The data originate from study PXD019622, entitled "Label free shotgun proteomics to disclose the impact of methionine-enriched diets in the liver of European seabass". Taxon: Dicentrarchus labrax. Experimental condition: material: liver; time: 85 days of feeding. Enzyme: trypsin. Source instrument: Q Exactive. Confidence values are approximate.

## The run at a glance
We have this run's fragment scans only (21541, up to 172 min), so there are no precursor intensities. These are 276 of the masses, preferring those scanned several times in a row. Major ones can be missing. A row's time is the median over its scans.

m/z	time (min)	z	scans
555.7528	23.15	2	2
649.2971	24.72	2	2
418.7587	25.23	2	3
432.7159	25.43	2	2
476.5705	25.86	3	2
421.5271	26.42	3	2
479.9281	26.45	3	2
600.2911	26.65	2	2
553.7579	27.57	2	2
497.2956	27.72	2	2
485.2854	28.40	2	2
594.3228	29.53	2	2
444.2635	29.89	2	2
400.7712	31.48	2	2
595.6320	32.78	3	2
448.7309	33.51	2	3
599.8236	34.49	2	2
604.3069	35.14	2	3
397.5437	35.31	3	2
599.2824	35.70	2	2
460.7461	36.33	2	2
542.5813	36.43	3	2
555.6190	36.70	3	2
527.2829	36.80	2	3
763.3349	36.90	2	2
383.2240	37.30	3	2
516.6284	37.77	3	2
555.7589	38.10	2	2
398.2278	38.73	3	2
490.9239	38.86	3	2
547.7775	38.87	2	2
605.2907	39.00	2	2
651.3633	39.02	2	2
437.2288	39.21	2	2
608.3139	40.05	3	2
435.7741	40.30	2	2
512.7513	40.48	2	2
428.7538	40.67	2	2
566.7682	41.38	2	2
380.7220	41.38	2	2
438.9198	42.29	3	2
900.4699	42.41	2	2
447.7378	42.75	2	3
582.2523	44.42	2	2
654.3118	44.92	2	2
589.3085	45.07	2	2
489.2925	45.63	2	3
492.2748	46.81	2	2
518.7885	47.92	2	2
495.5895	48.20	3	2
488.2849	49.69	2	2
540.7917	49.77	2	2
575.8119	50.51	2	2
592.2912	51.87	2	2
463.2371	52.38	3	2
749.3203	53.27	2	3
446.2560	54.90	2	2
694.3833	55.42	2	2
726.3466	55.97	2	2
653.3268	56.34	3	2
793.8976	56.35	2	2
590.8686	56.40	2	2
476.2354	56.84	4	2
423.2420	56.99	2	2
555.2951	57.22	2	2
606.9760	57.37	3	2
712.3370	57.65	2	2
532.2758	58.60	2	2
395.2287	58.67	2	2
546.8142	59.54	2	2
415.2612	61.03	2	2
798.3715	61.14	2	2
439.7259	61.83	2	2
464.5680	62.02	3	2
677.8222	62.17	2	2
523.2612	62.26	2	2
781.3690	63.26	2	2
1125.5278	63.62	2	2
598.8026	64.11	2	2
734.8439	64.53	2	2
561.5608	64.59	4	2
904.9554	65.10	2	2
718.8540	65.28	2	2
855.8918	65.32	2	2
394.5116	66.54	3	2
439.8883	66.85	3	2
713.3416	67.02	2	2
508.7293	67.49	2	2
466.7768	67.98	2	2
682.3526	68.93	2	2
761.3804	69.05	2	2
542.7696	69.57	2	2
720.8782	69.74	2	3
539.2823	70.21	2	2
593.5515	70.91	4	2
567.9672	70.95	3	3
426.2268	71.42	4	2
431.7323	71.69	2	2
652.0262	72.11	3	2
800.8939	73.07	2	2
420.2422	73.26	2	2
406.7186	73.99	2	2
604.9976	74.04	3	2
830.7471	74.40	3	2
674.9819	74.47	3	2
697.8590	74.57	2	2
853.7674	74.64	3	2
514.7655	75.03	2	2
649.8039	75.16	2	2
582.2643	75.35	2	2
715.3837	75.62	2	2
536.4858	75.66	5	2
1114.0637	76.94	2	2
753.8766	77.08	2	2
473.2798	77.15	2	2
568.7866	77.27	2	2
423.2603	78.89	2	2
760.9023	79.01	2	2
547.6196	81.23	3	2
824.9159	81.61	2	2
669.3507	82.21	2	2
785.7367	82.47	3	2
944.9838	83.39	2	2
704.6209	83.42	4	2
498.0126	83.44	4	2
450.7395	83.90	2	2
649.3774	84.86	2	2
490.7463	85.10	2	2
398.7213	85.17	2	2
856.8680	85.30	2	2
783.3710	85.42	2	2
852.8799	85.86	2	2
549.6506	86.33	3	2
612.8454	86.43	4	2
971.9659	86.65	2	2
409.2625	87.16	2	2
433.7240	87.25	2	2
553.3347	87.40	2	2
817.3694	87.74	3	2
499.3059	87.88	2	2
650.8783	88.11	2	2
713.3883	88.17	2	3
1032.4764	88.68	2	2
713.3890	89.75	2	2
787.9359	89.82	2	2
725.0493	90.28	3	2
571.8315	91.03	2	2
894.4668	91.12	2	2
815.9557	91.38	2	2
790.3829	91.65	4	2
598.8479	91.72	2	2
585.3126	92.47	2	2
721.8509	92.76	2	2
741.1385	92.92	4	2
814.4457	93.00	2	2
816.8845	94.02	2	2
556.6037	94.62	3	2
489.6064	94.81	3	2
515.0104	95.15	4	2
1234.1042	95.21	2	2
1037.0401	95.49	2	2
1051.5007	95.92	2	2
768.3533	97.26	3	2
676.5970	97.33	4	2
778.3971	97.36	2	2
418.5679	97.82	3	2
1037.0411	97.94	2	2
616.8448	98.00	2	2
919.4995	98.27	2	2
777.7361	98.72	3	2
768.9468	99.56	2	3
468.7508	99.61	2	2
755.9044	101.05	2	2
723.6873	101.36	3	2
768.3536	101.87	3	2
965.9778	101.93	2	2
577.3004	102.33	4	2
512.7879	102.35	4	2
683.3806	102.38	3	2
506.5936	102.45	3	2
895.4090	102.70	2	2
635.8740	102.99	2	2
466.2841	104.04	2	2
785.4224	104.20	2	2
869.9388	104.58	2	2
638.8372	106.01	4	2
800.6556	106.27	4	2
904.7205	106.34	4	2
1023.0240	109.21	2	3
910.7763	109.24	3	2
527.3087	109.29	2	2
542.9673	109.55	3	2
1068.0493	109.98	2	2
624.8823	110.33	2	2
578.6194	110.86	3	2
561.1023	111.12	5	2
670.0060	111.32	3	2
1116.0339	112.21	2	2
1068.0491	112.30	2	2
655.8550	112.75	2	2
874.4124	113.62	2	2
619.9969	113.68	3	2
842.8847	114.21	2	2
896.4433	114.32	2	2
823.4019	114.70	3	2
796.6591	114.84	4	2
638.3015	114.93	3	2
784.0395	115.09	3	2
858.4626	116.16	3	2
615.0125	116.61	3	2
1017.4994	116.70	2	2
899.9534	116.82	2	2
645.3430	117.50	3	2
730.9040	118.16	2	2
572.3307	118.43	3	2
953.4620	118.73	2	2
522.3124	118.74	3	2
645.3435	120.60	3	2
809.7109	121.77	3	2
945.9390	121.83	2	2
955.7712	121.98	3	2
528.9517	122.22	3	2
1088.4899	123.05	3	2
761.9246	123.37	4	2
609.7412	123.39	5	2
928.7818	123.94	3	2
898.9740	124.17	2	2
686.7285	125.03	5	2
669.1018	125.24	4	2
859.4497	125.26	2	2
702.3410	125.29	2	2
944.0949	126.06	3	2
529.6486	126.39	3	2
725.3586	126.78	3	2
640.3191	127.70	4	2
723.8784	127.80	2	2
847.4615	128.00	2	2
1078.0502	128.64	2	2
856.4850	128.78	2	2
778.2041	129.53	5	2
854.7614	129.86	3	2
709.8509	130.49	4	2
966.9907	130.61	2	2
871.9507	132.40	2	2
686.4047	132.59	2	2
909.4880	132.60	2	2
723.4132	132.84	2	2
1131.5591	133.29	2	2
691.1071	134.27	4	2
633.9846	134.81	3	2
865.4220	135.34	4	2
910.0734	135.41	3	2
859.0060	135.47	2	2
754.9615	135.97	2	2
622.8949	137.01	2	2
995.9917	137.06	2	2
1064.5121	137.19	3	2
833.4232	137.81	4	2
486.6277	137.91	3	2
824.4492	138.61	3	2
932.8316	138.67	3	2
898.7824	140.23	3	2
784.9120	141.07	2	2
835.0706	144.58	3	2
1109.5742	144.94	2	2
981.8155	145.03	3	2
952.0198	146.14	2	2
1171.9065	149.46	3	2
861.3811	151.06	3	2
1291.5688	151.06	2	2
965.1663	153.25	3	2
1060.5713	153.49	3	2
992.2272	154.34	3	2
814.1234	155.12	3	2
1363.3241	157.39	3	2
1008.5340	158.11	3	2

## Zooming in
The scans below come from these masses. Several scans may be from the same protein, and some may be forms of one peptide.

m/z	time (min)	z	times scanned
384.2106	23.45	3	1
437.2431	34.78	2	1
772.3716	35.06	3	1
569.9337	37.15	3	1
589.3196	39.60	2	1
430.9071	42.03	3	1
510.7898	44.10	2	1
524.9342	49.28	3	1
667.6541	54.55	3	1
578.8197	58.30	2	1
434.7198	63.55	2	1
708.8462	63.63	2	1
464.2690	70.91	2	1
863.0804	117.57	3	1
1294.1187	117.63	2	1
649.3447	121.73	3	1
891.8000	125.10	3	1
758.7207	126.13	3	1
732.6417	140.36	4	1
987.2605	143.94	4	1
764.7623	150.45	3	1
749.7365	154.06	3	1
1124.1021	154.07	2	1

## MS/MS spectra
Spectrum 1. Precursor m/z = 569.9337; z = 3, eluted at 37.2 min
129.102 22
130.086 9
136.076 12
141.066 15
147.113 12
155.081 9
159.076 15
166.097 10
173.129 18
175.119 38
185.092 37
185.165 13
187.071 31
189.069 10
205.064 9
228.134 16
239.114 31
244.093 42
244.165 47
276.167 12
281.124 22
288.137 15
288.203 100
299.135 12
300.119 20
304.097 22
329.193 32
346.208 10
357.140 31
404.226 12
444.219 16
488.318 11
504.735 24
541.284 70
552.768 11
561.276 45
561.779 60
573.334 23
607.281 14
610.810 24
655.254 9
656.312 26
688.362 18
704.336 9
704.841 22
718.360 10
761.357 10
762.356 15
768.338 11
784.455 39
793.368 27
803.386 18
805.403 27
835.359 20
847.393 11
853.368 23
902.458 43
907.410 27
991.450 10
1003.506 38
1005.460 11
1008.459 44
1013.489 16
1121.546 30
Explained peaks: 541.28 -> y4; 561.78 -> y9++ iso1; 561.28 -> y9++; 1008.46 -> y8; 244.09 -> internal ADG; 175.12 -> y1; 185.09 -> b2; 357.14 -> b4; 1121.55 -> y9; 907.41 -> y7; 793.37 -> y6; 656.31 -> y5; 504.74 -> y8++; 610.81 -> y10++; 704.84 -> y12++; 304.10 -> internal DGM; 300.12 -> b3; 762.36 -> y13++; 288.14 -> internal GMV; 404.23 -> y3; 276.17 -> y2; 552.77 -> y9-NH3++
Sequences that fit:
1. (ac)-AADGMVLTNHDHQTR (prob. 99%)
Probable co-eluting peptide: IFRDGEETGPYDGPR [z=3] - 329.19 -> y3; 444.22 -> y4; 607.28 -> y5; 704.34 -> y6; 761.36 -> y7; 847.39 -> b7; 991.45 -> y9; 1005.46 -> b9

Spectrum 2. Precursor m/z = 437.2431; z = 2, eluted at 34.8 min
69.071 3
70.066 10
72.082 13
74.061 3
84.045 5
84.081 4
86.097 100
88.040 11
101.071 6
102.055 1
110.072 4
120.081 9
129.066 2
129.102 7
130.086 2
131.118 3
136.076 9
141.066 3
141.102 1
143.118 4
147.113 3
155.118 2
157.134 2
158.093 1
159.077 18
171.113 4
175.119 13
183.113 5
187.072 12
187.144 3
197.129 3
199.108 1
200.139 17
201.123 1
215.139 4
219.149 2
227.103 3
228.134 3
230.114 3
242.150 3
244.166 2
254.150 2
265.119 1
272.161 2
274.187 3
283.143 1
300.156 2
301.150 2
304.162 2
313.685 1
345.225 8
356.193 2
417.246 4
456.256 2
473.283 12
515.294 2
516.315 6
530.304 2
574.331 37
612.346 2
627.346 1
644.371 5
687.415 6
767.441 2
Explained peaks: 86.10 -> immonium L/I; 574.33 -> y5; 159.08 -> a2; 175.12 -> y1; 72.08 -> immonium V; 187.07 -> b2; 473.28 -> y4; 88.04 -> a1; 345.23 -> y3; 687.42 -> y6; 101.07 -> immonium Q; 84.05 -> immonium Q-NH3; 143.12 -> internal AV-CO; 215.14 -> internal IT; 171.11 -> internal AV; 74.06 -> immonium T; 187.14 -> internal IT-CO; 197.13 -> internal IT-H2O; 230.11 -> internal TQ; 274.19 -> y2; 301.15 -> internal TQA; 300.16 -> b3; 272.16 -> a3; 456.26 -> y4-NH3; 158.09 -> y1-NH3
Sequences that fit:
1. DAITQAVR (prob. 99%)

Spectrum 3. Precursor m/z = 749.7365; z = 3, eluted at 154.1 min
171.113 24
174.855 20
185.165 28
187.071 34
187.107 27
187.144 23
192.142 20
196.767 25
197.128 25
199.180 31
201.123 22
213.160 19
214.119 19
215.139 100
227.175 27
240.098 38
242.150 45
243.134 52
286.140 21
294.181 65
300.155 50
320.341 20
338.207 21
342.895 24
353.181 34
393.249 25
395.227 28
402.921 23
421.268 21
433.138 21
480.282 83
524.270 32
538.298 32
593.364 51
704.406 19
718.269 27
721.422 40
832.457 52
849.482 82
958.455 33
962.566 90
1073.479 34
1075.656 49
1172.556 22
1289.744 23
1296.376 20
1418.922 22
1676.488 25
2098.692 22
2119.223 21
Explained peaks: 215.14 -> a2; 962.57 -> y8; 480.28 -> y4; 849.48 -> y7; 294.18 -> y2; 243.13 -> b2; 832.46 -> y7-NH3; 593.36 -> y5; 300.16 -> internal LGE; 1075.66 -> y9; 242.15 -> internal LQ; 721.42 -> y6; 187.07 -> internal GE; 1073.48 -> b10; 958.46 -> b9; 524.27 -> b5-H2O; 199.18 -> internal LL-CO; 185.17 -> internal VL-CO; 395.23 -> b4-H2O; 227.18 -> internal LL; 187.11 -> internal SV; 197.13 -> y3++; 393.25 -> y3; 171.11 -> internal LG; 1289.74 -> y11; 1172.56 -> b11; 201.12 -> internal LS; 286.14 -> internal DGI; 338.21 -> b3-H2O; 433.14 -> internal GEMD; 213.16 -> internal VL
Sequences that fit:
1. ELLGEMDGIDVLLQQLSVFK (prob. 99%)

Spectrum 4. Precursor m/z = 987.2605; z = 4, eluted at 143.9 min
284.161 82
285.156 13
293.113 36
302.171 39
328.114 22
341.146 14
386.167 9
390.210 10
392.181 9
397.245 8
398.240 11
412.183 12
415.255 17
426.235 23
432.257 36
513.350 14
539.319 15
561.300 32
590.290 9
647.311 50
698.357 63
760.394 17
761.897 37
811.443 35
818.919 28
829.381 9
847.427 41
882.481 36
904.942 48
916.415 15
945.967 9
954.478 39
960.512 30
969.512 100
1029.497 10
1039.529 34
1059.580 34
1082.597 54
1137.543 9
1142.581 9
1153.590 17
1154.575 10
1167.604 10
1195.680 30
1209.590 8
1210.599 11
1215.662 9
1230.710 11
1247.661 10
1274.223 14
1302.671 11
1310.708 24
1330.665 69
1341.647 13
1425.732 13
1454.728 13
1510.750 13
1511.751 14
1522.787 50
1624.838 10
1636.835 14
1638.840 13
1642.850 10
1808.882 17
Explained peaks: 969.51 -> y9; 284.16 -> b3-H2O; 1330.67 -> b12; 698.36 -> y6; 1082.60 -> y10; 1522.79 -> y14; 904.94 -> y17++; 954.48 -> y18++; 302.17 -> b3; 761.90 -> y14++; 882.48 -> y8; 432.26 -> y4; 811.44 -> y7; 1039.53 -> y20++; 561.30 -> y5; 1195.68 -> y11; 818.92 -> y15++; 1310.71 -> y12; 426.24 -> internal PTIN; 328.11 -> internal PDD; 1808.88 -> y17; 415.26 -> b4; 539.32 -> internal PTINL; 1511.75 -> b14-NH3; 1636.84 -> y15; 285.16 -> internal NLG; 1425.73 -> y13; 1510.75 -> b14-H2O; 1302.67 -> a12; 398.24 -> internal INLG; 1167.60 -> b11; 1624.84 -> b31++; 386.17 -> internal VGDN; 945.97 -> y18-NH3++; 397.25 -> b4-H2O
Sequences that fit:
1. STLLSTIQEHGYPTINLGIVGDNPDDLLSALHEGISR (prob. 99%)

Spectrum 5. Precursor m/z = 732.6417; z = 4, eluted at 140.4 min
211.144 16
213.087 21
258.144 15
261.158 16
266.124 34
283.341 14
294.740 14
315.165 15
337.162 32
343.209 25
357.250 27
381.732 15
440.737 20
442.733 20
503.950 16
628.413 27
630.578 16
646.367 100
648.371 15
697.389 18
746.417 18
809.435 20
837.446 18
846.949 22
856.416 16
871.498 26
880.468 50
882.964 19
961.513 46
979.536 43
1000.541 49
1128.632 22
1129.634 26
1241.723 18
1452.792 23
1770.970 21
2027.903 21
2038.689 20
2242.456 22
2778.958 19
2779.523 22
Explained peaks: 646.37 -> b7; 880.47 -> b9; 1000.54 -> y8; 979.54 -> b10; 266.12 -> b3; 337.16 -> b4; 628.41 -> y5; 871.50 -> y7; 1129.63 -> y9 iso1; 1128.63 -> y9; 809.44 -> b8; 440.74 -> b9++; 837.45 -> y14-H2O++; 1241.72 -> y10; 258.14 -> internal KE
Sequences that fit:
1. GHAAPVLYAVWAETGYLKENELLNLR (prob. 90%)

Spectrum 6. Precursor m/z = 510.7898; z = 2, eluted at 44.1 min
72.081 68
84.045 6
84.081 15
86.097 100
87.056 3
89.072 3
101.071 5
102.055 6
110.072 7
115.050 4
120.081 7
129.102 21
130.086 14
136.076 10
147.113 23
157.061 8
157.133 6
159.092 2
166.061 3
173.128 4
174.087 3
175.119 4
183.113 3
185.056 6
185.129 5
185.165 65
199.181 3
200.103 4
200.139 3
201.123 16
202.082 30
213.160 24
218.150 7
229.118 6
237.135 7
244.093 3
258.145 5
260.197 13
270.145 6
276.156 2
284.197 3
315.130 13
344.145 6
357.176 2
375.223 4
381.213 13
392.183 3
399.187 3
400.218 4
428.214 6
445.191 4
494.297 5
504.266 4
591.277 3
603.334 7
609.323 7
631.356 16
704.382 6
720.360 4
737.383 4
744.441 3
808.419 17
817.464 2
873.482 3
Explained peaks: 86.10 -> immonium L/I; 72.08 -> immonium V; 185.17 -> a2; 213.16 -> b2; 147.11 -> y1; 129.10 -> y1-H2O; 808.42 -> y7; 201.12 -> y2-NH3; 84.08 -> immonium K-NH3; 130.09 -> y1-NH3; 381.21 -> y3; 315.13 -> internal AQD; 136.08 -> immonium Y; 218.15 -> y2; 609.32 -> y5; 84.05 -> immonium Q-NH3; 229.12 -> internal DI; 157.13 -> internal LA-CO; 428.21 -> internal LAQD; 101.07 -> immonium Q; 494.30 -> y4; 185.13 -> internal LA; 200.10 -> internal AQ; 737.38 -> y6; 720.36 -> y6-NH3; 244.09 -> internal QD; 200.14 -> y2-H2O; 392.18 -> internal DIY; 284.20 -> b3; 357.18 -> internal QDI
Sequences that fit:
1. VLAQDIYAK (prob. 99%)

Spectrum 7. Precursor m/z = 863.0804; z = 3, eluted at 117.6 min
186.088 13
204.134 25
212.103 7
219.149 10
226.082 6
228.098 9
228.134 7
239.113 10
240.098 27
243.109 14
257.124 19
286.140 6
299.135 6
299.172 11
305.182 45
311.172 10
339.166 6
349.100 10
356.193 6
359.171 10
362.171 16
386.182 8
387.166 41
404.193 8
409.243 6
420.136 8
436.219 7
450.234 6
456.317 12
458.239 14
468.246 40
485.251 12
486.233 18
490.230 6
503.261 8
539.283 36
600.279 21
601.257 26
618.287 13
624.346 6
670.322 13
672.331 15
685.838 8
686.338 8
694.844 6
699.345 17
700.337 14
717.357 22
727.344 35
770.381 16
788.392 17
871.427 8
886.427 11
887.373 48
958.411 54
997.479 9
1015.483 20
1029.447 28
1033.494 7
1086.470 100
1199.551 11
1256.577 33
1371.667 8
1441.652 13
Explained peaks: 1086.47 -> y11; 958.41 -> y9; 887.37 -> y8; 305.18 -> y3; 387.17 -> b3-NH3; 468.25 -> y4; 539.28 -> y5; 727.34 -> y7; 1256.58 -> y13; 1029.45 -> y10; 240.10 -> b2-NH3; 601.26 -> b5-NH3; 204.13 -> y2; 717.36 -> b6; 600.28 -> y12++; 1015.48 -> b10-H2O; 257.12 -> b2; 486.23 -> b4-NH3; 788.39 -> b7; 699.35 -> b6-H2O; 362.17 -> internal FVD; 770.38 -> b7-H2O; 243.11 -> internal GQG; 700.34 -> b6-NH3; 1441.65 -> y15; 618.29 -> b5; 186.09 -> internal GQ; 670.32 -> y6; 485.25 -> b4-H2O; 299.17 -> internal LGQ; 1199.55 -> y12; 239.11 -> b2-H2O; 349.10 -> internal C(cam)GM; 503.26 -> b4; 404.19 -> b3; 420.14 -> internal AC(cam)GM; 386.18 -> b3-H2O; 871.43 -> b8-H2O; 228.13 -> internal GLG; 1033.49 -> b10; 450.23 -> y4-H2O; 286.14 -> internal DVA; 356.19 -> internal LGQG; 490.23 -> internal QFVD
Sequences that fit:
1. QQFVDVATGSLGQGLGAAC(cam)GMAYTGK (prob. 99%)

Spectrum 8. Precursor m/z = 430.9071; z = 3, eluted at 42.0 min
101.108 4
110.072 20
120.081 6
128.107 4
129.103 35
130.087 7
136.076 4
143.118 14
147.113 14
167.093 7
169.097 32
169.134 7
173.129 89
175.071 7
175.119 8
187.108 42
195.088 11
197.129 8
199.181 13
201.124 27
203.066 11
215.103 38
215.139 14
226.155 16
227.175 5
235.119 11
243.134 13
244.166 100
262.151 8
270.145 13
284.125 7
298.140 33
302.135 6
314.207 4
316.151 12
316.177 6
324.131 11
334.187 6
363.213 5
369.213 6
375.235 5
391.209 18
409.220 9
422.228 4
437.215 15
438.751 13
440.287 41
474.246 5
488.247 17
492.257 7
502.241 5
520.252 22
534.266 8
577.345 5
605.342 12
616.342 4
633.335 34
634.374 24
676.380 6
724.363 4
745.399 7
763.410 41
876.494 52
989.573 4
Explained peaks: 244.17 -> y2; 173.13 -> internal SI-CO; 876.49 -> y8; 187.11 -> a2; 763.41 -> y7; 440.29 -> y4; 215.10 -> b2; 129.10 -> y1-H2O; 298.14 -> internal DSI-H2O; 201.12 -> internal SI; 634.37 -> y6; 110.07 -> immonium H; 391.21 -> internal GHPV; 226.16 -> y2-H2O; 437.22 -> internal LEGH; 147.11 -> y1; 215.14 -> internal LE-CO; 199.18 -> internal IL-CO; 438.75 -> y8++; 243.13 -> internal LE; 316.15 -> internal DSI; 203.07 -> internal DS; 235.12 -> internal HP; 195.09 -> internal GH; 324.13 -> internal EGH; 197.13 -> internal PV; 284.13 -> b3-H2O; 167.09 -> internal GH-CO; 130.09 -> y1-NH3; 745.40 -> y7-H2O; 175.07 -> internal DS-CO; 169.13 -> internal PV-CO; 302.14 -> b3; 334.19 -> internal HPV; 577.35 -> y5; 227.18 -> internal IL; 101.11 -> immonium K; 314.21 -> internal SIL; 989.57 -> y9
Sequences that fit:
1. VDSILEGHPVPK (prob. 99%)

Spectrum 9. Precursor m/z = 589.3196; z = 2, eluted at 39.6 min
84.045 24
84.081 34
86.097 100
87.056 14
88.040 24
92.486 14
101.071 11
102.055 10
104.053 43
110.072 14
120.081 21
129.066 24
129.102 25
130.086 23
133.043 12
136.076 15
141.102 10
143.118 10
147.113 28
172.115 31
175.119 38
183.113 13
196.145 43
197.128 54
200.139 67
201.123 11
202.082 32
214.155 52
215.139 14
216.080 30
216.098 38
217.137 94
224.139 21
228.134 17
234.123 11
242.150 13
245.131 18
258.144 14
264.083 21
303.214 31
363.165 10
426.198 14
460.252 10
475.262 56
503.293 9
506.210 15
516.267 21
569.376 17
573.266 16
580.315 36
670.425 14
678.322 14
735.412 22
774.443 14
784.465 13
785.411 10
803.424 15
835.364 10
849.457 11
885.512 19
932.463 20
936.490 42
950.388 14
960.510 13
Explained peaks: 86.10 -> immonium L/I; 475.26 -> y4; 214.16 -> a2; 936.49 -> y8; 580.32 -> precursor-H2O++; 84.08 -> immonium K-NH3; 303.21 -> y2; 147.11 -> y1; 129.10 -> y1-H2O; 88.04 -> immonium D; 84.05 -> immonium Q-NH3; 130.09 -> y1-NH3; 735.41 -> y6; 224.14 -> b2-H2O; 516.27 -> b9++; 120.08 -> immonium F; 573.27 -> b5-NH3; 87.06 -> immonium N; 426.20 -> b4-NH3; 242.15 -> b2; 849.46 -> y7; 101.07 -> a1
Sequences that fit:
1. QLSNFLGDRK (prob. 99%)
Probable co-eluting peptide: C(cam)MTNTPVVVR [z=2] - 175.12 -> y1; 569.38 -> y5; 670.43 -> y6; 784.47 -> y7; 885.51 -> y8

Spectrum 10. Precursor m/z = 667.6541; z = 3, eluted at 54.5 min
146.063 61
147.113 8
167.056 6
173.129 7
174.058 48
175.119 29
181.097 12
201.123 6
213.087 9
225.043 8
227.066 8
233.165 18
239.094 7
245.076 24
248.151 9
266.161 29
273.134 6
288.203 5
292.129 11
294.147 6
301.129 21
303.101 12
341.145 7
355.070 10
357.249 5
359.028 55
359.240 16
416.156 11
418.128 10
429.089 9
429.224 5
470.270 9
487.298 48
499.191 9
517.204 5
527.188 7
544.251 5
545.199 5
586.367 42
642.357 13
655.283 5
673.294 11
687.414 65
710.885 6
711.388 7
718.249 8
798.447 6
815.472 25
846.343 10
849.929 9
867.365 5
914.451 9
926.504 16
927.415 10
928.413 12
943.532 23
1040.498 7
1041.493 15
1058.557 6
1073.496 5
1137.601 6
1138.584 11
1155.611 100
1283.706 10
Explained peaks: 1155.61 -> y10; 687.41 -> y6; 146.06 -> a1; 174.06 -> b1; 487.30 -> y4; 586.37 -> y5; 266.16 -> internal HK; 175.12 -> y1; 815.47 -> y7; 245.08 -> internal ED; 943.53 -> y8; 301.13 -> internal YH; 926.50 -> y8-NH3; 359.24 -> y3; 642.36 -> y11++; 303.10 -> b2; 1138.58 -> y10-NH3; 416.16 -> internal DYH; 418.13 -> b3; 846.34 -> b6; 1283.71 -> y11; 849.93 -> y14++; 213.09 -> internal PD; 470.27 -> y4-NH3; 914.45 -> y15++; 227.07 -> internal ED-H2O; 718.25 -> b5; 711.39 -> y12++ iso1; 173.13 -> internal TV-CO; 341.15 -> internal PDQ; 273.13 -> internal YH-CO; 798.45 -> y7-NH3; 1137.60 -> y10-H2O; 201.12 -> internal TV; 710.89 -> y12++; 1058.56 -> y9; 429.22 -> internal YHK; 545.20 -> internal EDYH; 544.25 -> internal DYHK; 288.20 -> y2
Sequences that fit:
1. (ac)-MEDYHKPDQQTVQALR (prob. 99%)

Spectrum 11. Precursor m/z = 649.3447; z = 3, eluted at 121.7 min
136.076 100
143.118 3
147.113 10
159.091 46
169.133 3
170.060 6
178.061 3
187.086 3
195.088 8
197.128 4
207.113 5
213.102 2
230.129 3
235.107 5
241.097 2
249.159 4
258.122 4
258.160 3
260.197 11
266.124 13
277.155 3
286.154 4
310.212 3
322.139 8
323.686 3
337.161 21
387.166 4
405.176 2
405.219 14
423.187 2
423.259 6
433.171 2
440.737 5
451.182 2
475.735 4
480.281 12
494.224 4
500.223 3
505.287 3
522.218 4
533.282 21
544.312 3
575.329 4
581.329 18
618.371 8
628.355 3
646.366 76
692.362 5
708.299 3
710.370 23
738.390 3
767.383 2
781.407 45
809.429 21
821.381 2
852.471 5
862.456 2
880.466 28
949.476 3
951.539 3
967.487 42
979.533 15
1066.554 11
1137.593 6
Against scan 5, this peptide measures about 981.53 Da lighter. Recurring here: scan 5's b3, b4, b7, b8, b9, b9++ and b10. Moved by the same mass: scan 5's y10 to 260.20 (y2 here).
Explained peaks: 136.08 -> immonium Y; 646.37 -> b7; 159.09 -> immonium W; 781.41 -> y7; 967.49 -> y8; 880.47 -> b9; 710.37 -> y6; 533.28 -> b6; 809.43 -> b8; 337.16 -> b4; 581.33 -> y5; 979.53 -> b10; 405.22 -> b8++; 266.12 -> b3; 480.28 -> y4; 1066.55 -> y9; 260.20 -> y2; 147.11 -> y1; 195.09 -> b2; 322.14 -> internal TGY; 618.37 -> a7; 423.26 -> y3; 1137.59 -> y10; 440.74 -> b9++; 207.11 -> internal YA-CO; 235.11 -> internal YA; 852.47 -> a9; 692.36 -> y6-H2O; 286.15 -> internal VW; 258.12 -> internal WA; 475.74 -> y8-NH3++; 197.13 -> internal PV; 249.16 -> internal LY-CO; 387.17 -> internal WAE; 323.69 -> b7++; 310.21 -> internal PVL; 544.31 -> internal PVLYA; 169.13 -> internal PV-CO; 277.16 -> internal LY; 230.13 -> internal WA-CO; 628.36 -> b7-H2O; 949.48 -> y8-H2O; 505.29 -> a6; 258.16 -> internal VW-CO; 951.54 -> a10; 451.18 -> internal ETGY; 862.46 -> b9-H2O
Sequences that fit:
1. GHAAPVLYAVWAETGYLK (prob. 99%)

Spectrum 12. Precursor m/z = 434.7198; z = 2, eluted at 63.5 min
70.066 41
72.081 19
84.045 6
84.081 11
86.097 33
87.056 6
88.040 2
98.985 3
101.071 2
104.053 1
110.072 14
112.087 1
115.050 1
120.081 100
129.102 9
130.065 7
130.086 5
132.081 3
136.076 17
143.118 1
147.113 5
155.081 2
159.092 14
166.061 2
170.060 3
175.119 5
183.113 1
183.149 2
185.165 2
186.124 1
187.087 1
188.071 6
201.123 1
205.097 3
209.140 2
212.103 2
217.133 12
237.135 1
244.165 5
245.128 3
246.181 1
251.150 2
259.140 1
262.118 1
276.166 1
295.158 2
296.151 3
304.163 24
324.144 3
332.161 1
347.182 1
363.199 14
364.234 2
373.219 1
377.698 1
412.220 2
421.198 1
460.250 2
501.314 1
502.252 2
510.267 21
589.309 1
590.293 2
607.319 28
Explained peaks: 120.08 -> immonium F; 70.07 -> immonium P; 607.32 -> y5; 304.16 -> y5++; 510.27 -> y4; 363.20 -> y3; 217.13 -> internal FP-CO; 87.06 -> a2; 175.12 -> y1; 245.13 -> internal FP; 205.10 -> internal GF; 295.16 -> y5-H2O++; 590.29 -> y5-NH3; 276.17 -> y2; 262.12 -> b3; 259.14 -> y2-NH3; 377.70 -> y6++; 589.31 -> y5-H2O; 115.05 -> b2; 332.16 -> internal PFS; 112.09 -> immonium R-NH3
Sequences that fit:
1. GGFPFSTR (prob. 99%)

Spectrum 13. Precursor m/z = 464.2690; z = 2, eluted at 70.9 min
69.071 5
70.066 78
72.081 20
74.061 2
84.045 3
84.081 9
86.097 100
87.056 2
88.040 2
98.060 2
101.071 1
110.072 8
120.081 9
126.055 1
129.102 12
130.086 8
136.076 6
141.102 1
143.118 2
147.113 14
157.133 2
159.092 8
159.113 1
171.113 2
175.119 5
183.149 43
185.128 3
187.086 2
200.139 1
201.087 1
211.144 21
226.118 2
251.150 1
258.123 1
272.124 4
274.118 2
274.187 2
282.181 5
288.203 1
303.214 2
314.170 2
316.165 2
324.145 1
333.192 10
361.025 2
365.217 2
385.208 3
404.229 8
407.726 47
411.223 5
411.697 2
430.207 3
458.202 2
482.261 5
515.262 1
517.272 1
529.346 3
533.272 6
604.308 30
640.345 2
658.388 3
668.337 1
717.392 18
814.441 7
Explained peaks: 86.10 -> immonium L/I; 70.07 -> immonium P; 407.73 -> y7++; 183.15 -> a2; 604.31 -> y5; 211.14 -> b2; 717.39 -> y6; 147.11 -> y1; 129.10 -> y1-H2O; 333.19 -> y2; 84.08 -> immonium K-NH3; 130.09 -> y1-NH3; 159.09 -> immonium W; 404.23 -> y3; 814.44 -> y7; 533.27 -> y4; 282.18 -> internal PLA; 482.26 -> internal PLAEA; 411.22 -> internal PLAE; 272.12 -> internal AEA; 185.13 -> internal LA; 385.21 -> internal LAEA; 84.05 -> immonium E-H2O; 314.17 -> internal LAE; 458.20 -> internal AEAW; 157.13 -> internal LA-CO; 316.17 -> y2-NH3; 258.12 -> internal AW; 201.09 -> internal AE; 515.26 -> y4-H2O; 668.34 -> internal PLAEAW
Sequences that fit:
1. IPLAEAWK (prob. 99%)

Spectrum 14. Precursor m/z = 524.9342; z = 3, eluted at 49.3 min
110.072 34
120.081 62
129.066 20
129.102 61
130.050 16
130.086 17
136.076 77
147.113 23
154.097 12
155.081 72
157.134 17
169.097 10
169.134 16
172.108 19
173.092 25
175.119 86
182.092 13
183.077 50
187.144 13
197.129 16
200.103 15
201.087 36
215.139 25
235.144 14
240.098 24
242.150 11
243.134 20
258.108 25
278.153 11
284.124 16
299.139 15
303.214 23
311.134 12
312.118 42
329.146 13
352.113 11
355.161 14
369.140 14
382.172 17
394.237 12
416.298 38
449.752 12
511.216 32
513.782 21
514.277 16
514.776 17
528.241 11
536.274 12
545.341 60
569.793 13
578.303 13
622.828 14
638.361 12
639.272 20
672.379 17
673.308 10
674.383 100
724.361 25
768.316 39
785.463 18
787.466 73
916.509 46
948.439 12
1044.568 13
Explained peaks: 674.38 -> y5; 175.12 -> y1; 787.47 -> y6; 545.34 -> y4; 183.08 -> b2-NH3; 916.51 -> y7; 312.12 -> b3-NH3; 768.32 -> b7-H2O; 416.30 -> y3; 201.09 -> internal AE; 511.22 -> b5-H2O; 173.09 -> internal AE-CO; 258.11 -> internal EQ; 215.14 -> internal EL-CO; 240.10 -> internal EQ-H2O; 303.21 -> y2; 513.78 -> y8-H2O++; 243.13 -> internal EL; 639.27 -> b6-H2O; 172.11 -> a2; 382.17 -> b4-H2O; 514.78 -> y8-NH3++ iso1; 514.28 -> y8-NH3++; 200.10 -> b2; 622.83 -> y10++; 578.30 -> y9-H2O++; 329.15 -> b3; 182.09 -> b2-H2O; 1044.57 -> y8; 311.13 -> b3-H2O; 449.75 -> y7-H2O++; 394.24 -> y6++
Sequences that fit:
1. QAEAEQELEELKR (prob. 99%)

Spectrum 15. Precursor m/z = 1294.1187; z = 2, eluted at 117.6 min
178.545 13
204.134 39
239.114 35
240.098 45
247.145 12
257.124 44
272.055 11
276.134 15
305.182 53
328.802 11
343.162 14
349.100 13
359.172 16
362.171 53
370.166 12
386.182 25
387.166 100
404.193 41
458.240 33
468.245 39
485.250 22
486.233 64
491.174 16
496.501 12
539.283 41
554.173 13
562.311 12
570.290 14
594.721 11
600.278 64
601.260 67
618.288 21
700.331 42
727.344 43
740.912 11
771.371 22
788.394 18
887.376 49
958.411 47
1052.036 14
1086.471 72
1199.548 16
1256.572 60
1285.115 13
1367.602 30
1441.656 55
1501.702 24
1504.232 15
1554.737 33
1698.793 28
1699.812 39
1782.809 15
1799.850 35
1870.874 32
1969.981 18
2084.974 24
Same neutral mass as scan 7, at another charge and at about the same time. Shared peaks include scan 7's y5, y7, y8, y9, y11, y12, y13 and y15.
Explained peaks: 387.17 -> b3-NH3; 1086.47 -> y11; 601.26 -> b5-NH3; 600.28 -> b5-H2O; 486.23 -> b4-NH3; 1256.57 -> y13; 1441.66 -> y15; 305.18 -> y3; 362.17 -> internal FVD; 887.38 -> y8; 958.41 -> y9; 240.10 -> b2-NH3; 257.12 -> b2; 727.34 -> y7; 700.33 -> b6-NH3; 404.19 -> b3; 539.28 -> y5; 468.25 -> y4; 204.13 -> y2; 1799.85 -> y19; 239.11 -> b2-H2O; 1554.74 -> y16; 1870.87 -> y20; 1367.60 -> y14-NH3; 1698.79 -> y18; 386.18 -> b3-H2O; 2084.97 -> y22; 485.25 -> b4-H2O; 771.37 -> b7-NH3; 618.29 -> b5; 788.39 -> b7; 1199.55 -> y12; 276.13 -> internal QF; 1782.81 -> y19-NH3; 349.10 -> internal C(cam)GM; 1285.12 -> precursor-H2O++; 247.15 -> internal FV
Sequences that fit:
1. QQFVDVATGSLGQGLGAAC(cam)GMAYTGK (prob. 99%)

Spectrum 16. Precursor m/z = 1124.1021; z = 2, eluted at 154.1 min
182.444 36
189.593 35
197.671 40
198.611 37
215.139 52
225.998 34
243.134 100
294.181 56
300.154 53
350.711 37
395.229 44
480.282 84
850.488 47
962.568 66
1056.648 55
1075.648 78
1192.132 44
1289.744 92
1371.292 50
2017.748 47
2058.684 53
The same neutral mass as scan 3, at another charge and at about the same time. Recurring here: that scan's b2, y2, y4, y8, y9 and y11.
Explained peaks: 243.13 -> b2; 1289.74 -> y11; 480.28 -> y4; 1075.65 -> y9; 962.57 -> y8; 294.18 -> y2; 300.15 -> internal LGE; 215.14 -> a2; 395.23 -> b4-H2O
Sequences that fit:
1. ELLGEMDGIDVLLQQLSVFK (prob. 90%)

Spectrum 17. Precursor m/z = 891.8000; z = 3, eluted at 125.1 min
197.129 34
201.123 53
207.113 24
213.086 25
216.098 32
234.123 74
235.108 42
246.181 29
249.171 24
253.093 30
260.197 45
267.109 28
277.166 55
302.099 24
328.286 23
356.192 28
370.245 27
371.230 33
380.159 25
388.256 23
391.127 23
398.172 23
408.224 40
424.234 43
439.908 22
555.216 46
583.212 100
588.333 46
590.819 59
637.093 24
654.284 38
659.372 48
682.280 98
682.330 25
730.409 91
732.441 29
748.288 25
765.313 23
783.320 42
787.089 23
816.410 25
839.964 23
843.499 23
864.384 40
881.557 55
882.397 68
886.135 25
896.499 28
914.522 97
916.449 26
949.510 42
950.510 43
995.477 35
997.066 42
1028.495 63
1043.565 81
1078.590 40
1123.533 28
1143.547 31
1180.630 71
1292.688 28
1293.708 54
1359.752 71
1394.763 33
Explained peaks: 583.21 -> b5; 682.28 -> b6; 914.52 -> y9; 730.41 -> y7; 1043.57 -> y10; 1180.63 -> y11; 882.40 -> b8; 590.82 -> y11++; 1293.71 -> y12; 201.12 -> internal VT; 659.37 -> y6; 555.22 -> a5; 588.33 -> y5; 260.20 -> y2; 783.32 -> b7; 864.38 -> b8-H2O; 654.28 -> a6; 995.48 -> b9; 371.23 -> y3-NH3; 1394.76 -> y13; 216.10 -> b2; 253.09 -> internal DH; 1123.53 -> b11; 267.11 -> internal HE; 896.50 -> y18++; 370.25 -> y3-H2O; 886.14 -> precursor-NH3+++; 682.33 -> b14-NH3++; 843.50 -> y8; 765.31 -> b7-H2O; 388.26 -> y3; 839.96 -> y17++
Sequences that fit:
1. TNDDHVTVIGAGVTLHEALAAAEQLK (prob. 99%)

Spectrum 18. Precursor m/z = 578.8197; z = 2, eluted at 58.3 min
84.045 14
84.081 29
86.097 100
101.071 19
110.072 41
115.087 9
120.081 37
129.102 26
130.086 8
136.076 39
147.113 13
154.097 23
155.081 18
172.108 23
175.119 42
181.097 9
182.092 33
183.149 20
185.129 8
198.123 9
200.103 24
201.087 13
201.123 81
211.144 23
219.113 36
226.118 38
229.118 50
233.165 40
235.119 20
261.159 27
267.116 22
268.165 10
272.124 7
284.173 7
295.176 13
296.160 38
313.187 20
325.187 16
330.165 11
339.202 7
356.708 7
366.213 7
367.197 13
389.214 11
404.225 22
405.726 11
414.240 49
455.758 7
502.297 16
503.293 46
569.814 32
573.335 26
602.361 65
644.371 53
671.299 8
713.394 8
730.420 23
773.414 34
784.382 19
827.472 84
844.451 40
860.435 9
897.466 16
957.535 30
Explained peaks: 86.10 -> immonium L/I; 644.37 -> y6; 175.12 -> y1; 844.45 -> y8; 296.16 -> b3-NH3; 773.41 -> y7; 182.09 -> b2-H2O; 569.81 -> precursor-H2O++; 957.54 -> y9; 573.34 -> y5; 200.10 -> b2; 172.11 -> a2; 313.19 -> b3; 101.07 -> a1; 502.30 -> y4; 84.05 -> immonium E-H2O; 367.20 -> b4-NH3; 295.18 -> b3-H2O; 389.21 -> y3; 272.12 -> internal AEA; 366.21 -> b4-H2O
Sequences that fit:
1. QALAEAALVDR (prob. 99%)

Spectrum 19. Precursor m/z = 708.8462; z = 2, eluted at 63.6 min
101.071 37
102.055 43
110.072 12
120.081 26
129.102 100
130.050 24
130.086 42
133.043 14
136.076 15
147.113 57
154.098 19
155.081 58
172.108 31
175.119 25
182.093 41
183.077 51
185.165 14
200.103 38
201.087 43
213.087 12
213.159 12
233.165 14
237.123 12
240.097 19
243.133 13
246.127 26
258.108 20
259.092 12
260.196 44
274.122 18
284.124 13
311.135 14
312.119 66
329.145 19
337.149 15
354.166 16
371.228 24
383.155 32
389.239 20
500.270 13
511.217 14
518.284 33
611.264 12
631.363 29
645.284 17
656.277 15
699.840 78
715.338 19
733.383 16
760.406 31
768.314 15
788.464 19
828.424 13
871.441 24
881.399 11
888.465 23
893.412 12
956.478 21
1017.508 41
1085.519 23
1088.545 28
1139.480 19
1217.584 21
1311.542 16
Relative to scan 14, this peptide measures about 156.10 Da lighter. The peaks in common include that scan's b2 and b3. Shifted by that mass: that scan's y2 to 147.11 (y1 here), y3 to 260.20 (y2 here), y4 to 389.24 (y3 here), y5 to 518.28 (y4 here), y6 to 631.36 (y5 here).
Explained peaks: 129.10 -> y1-H2O; 699.84 -> precursor-H2O++; 312.12 -> b3-NH3; 147.11 -> y1; 183.08 -> b2-NH3; 260.20 -> y2; 201.09 -> internal AE; 102.06 -> immonium E; 130.09 -> y1-NH3; 1017.51 -> y8; 182.09 -> b2-H2O; 200.10 -> b2; 101.07 -> a1; 518.28 -> y4; 383.16 -> b4-NH3; 172.11 -> a2; 760.41 -> y6; 631.36 -> y5; 1088.55 -> y9; 871.44 -> y7-NH3; 371.23 -> y3-H2O; 888.47 -> y7; 1217.58 -> y10; 258.11 -> internal EQ; 389.24 -> y3; 329.15 -> b3; 1139.48 -> b10-H2O; 240.10 -> internal EQ-H2O; 768.31 -> b7-H2O; 511.22 -> b5-H2O; 311.14 -> b3-H2O; 500.27 -> y4-H2O; 243.13 -> internal EL; 259.09 -> internal EE; 881.40 -> b8-H2O
Sequences that fit:
1. QAEAEQELEELK (prob. 99%)

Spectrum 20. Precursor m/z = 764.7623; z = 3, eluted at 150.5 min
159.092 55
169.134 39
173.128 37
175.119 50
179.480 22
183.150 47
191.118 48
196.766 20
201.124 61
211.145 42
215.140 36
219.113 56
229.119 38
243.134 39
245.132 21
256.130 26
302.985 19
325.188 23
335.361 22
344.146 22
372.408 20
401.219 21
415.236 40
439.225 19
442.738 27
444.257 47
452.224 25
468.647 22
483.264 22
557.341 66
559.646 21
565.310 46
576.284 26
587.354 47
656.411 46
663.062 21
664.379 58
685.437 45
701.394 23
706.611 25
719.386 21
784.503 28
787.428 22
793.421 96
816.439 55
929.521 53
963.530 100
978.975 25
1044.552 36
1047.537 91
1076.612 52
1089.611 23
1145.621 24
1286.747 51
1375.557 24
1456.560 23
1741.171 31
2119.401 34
Explained peaks: 963.53 -> y8; 793.42 -> y6; 664.38 -> y5; 219.11 -> b2; 1076.61 -> y9; 1286.75 -> y11; 175.12 -> y1; 191.12 -> a2; 565.31 -> y4; 415.24 -> b4-H2O; 452.22 -> y3
Sequences that fit:
1. AFITVLEMTPILGIEVINYR (prob. 90%)

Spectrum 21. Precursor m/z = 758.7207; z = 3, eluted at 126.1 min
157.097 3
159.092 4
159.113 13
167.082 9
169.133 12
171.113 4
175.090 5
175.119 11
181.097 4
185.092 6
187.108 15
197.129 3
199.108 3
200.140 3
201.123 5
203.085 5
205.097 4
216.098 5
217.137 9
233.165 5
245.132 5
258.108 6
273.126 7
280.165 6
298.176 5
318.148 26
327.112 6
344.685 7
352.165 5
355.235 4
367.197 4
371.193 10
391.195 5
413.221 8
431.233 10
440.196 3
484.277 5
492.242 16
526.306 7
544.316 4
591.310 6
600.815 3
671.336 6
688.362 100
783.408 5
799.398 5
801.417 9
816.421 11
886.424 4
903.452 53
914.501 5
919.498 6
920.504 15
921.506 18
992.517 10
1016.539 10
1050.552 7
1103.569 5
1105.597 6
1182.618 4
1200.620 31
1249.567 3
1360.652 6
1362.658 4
Explained peaks: 688.36 -> y6; 903.45 -> y8; 1200.62 -> y11; 318.15 -> b3; 492.24 -> y4; 187.11 -> b2; 159.11 -> a2; 169.13 -> internal PV-CO; 816.42 -> y7; 175.12 -> y1; 431.23 -> b4; 371.19 -> internal LQE; 1016.54 -> y9; 167.08 -> internal PS-H2O; 801.42 -> b7; 217.14 -> internal ML-CO; 413.22 -> b4-H2O; 344.69 -> y6++; 526.31 -> b5-H2O; 280.17 -> internal PSI-H2O; 258.11 -> internal QE; 671.34 -> y6-NH3; 591.31 -> y5; 1360.65 -> y12; 185.09 -> internal PS; 245.13 -> internal ML; 298.18 -> internal PSI; 1103.57 -> y10; 783.41 -> b7-H2O; 799.40 -> y7-NH3; 914.50 -> b8; 391.20 -> y3; 216.10 -> internal SQ; 484.28 -> internal LLQE; 201.12 -> internal SI; 544.32 -> b5; 886.42 -> y8-NH3; 355.24 -> internal LLQ; 1182.62 -> y11-H2O; 197.13 -> internal PV; 157.10 -> internal PS-CO; 600.82 -> y11++
Sequences that fit:
1. SVMLLQELC(cam)PSISQPVTSER (prob. 99%)

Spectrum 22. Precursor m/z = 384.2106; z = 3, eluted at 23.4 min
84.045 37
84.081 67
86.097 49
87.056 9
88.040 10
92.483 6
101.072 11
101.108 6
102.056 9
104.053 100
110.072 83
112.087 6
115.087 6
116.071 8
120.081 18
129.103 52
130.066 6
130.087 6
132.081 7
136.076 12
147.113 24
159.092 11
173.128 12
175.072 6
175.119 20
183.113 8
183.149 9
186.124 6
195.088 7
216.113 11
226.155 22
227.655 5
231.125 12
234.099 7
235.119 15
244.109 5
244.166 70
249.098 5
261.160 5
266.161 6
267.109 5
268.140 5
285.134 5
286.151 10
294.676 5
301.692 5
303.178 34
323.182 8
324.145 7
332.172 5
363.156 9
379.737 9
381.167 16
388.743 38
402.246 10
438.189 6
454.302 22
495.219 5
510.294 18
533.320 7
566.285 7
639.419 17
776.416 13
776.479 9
Explained peaks: 104.05 -> immonium M; 110.07 -> immonium H; 244.17 -> y2; 84.08 -> immonium K-NH3; 129.10 -> y1-H2O; 86.10 -> immonium L/I; 388.74 -> y7++; 147.11 -> y1; 226.16 -> y2-H2O; 454.30 -> y4; 510.29 -> y9++; 639.42 -> y6; 381.17 -> internal GWH; 159.09 -> immonium W; 216.11 -> internal GW-CO; 776.48 -> y7; 323.18 -> internal HGK; 195.09 -> internal HG; 324.15 -> internal WH; 186.12 -> internal GK; 130.09 -> y1-NH3; 438.19 -> internal GWHG; 101.11 -> immonium K; 227.66 -> y4++; 244.11 -> internal GW
Sequences that fit:
1. MGWHGKPLPK (prob. 99%)

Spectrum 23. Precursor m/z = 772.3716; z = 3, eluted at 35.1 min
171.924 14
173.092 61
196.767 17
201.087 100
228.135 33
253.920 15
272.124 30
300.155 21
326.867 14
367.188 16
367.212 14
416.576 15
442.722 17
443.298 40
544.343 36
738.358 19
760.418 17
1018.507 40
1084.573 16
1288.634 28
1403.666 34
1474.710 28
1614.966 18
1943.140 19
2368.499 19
Explained peaks: 201.09 -> b2; 173.09 -> a2; 1018.51 -> y9; 443.30 -> y4; 544.34 -> y5; 1403.67 -> y13; 228.14 -> internal VQ; 272.12 -> internal AEA; 1288.63 -> y12; 1474.71 -> y14; 300.16 -> b3; 760.42 -> y7
Sequences that fit:
1. AEVQAEAAAADNGVEETDTPAKK (prob. 90%)

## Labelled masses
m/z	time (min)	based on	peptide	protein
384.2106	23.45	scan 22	MGWHGKPLPK	Transketolase (A0A8C4HAT5)
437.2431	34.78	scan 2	DAITQAVR	Transketolase (A0A8C4HAT5)
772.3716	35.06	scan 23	AEVQAEAAAADNGVEETDTPAKK	nop56
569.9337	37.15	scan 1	(ac)-AADGMVLTNHDHQTR	Gephyrin (A0A8C4EKL2)
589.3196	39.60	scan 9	QLSNFLGDRK	glutathione transferase (A0A8C4HZ74)
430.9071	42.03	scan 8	VDSILEGHPVPK	Transketolase (A0A8C4HAT5)
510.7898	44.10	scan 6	VLAQDIYAK	Gephyrin (A0A8C4EKL2)
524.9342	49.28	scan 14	QAEAEQELEELKR	lsp1a
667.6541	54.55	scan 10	(ac)-MEDYHKPDQQTVQALR	Transketolase (A0A8C4HAT5)
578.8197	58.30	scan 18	QALAEAALVDR	Kynurenine--oxoglutarate transaminase 3 (A0A8C4DEV6)
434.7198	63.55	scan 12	GGFPFSTR	lss
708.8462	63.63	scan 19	QAEAEQELEELK	lsp1a
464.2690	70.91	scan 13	IPLAEAWK	lss
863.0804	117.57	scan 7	QQFVDVATGSLGQGLGAAC(cam)GMAYTGK	Transketolase (A0A8C4HAT5)
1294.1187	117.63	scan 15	QQFVDVATGSLGQGLGAAC(cam)GMAYTGK	Transketolase (A0A8C4HAT5)
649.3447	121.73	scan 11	GHAAPVLYAVWAETGYLK	Transketolase (A0A8C4HAT5)
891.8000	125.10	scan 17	TNDDHVTVIGAGVTLHEALAAAEQLK	Transketolase (A0A8C4HAT5)
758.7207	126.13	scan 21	SVMLLQELC(cam)PSISQPVTSER	lss
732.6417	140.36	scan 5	GHAAPVLYAVWAETGYLKENELLNLR	Transketolase (A0A8C4HAT5)
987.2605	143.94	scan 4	STLLSTIQEHGYPTINLGIVGDNPDDLLSALHEGISR	Gephyrin (A0A8C4EKL2)
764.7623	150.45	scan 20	AFITVLEMTPILGIEVINYR	Gephyrin (A0A8C4EKL2)
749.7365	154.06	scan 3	ELLGEMDGIDVLLQQLSVFK	Catenin beta like 1 (A0A8C4ISS8)
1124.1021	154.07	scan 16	ELLGEMDGIDVLLQQLSVFK	Catenin beta like 1 (A0A8C4ISS8)

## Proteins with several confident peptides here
- Scans 1, 4, 6 and 20: 4 peptides of Gephyrin (A0A8C4EKL2). These scans cover residues 2-16, 400-419, 425-433 and 599-635 of its 840 residues.
- Scans 2, 5, 7, 8, 10, 11, 15, 17 and 22: 8 peptides of Transketolase (A0A8C4HAT5). These scans cover residues 14-29, 89-114, 116-153, 268-277, 512-537 and 624-631 of its 639 residues.
- Scans 12, 13 and 21: 3 peptides of Terpene cyclase/mutase family member (lss, A0A8C4I6W1). These scans cover residues 118-125, 441-448 and 464-483 of its 735 residues.
- Scans 14 and 19: 2 peptides of Lymphocyte specific protein 1 a (lsp1a, A0A8P4K7I3). These scans cover residues 288-300 of its 575 residues.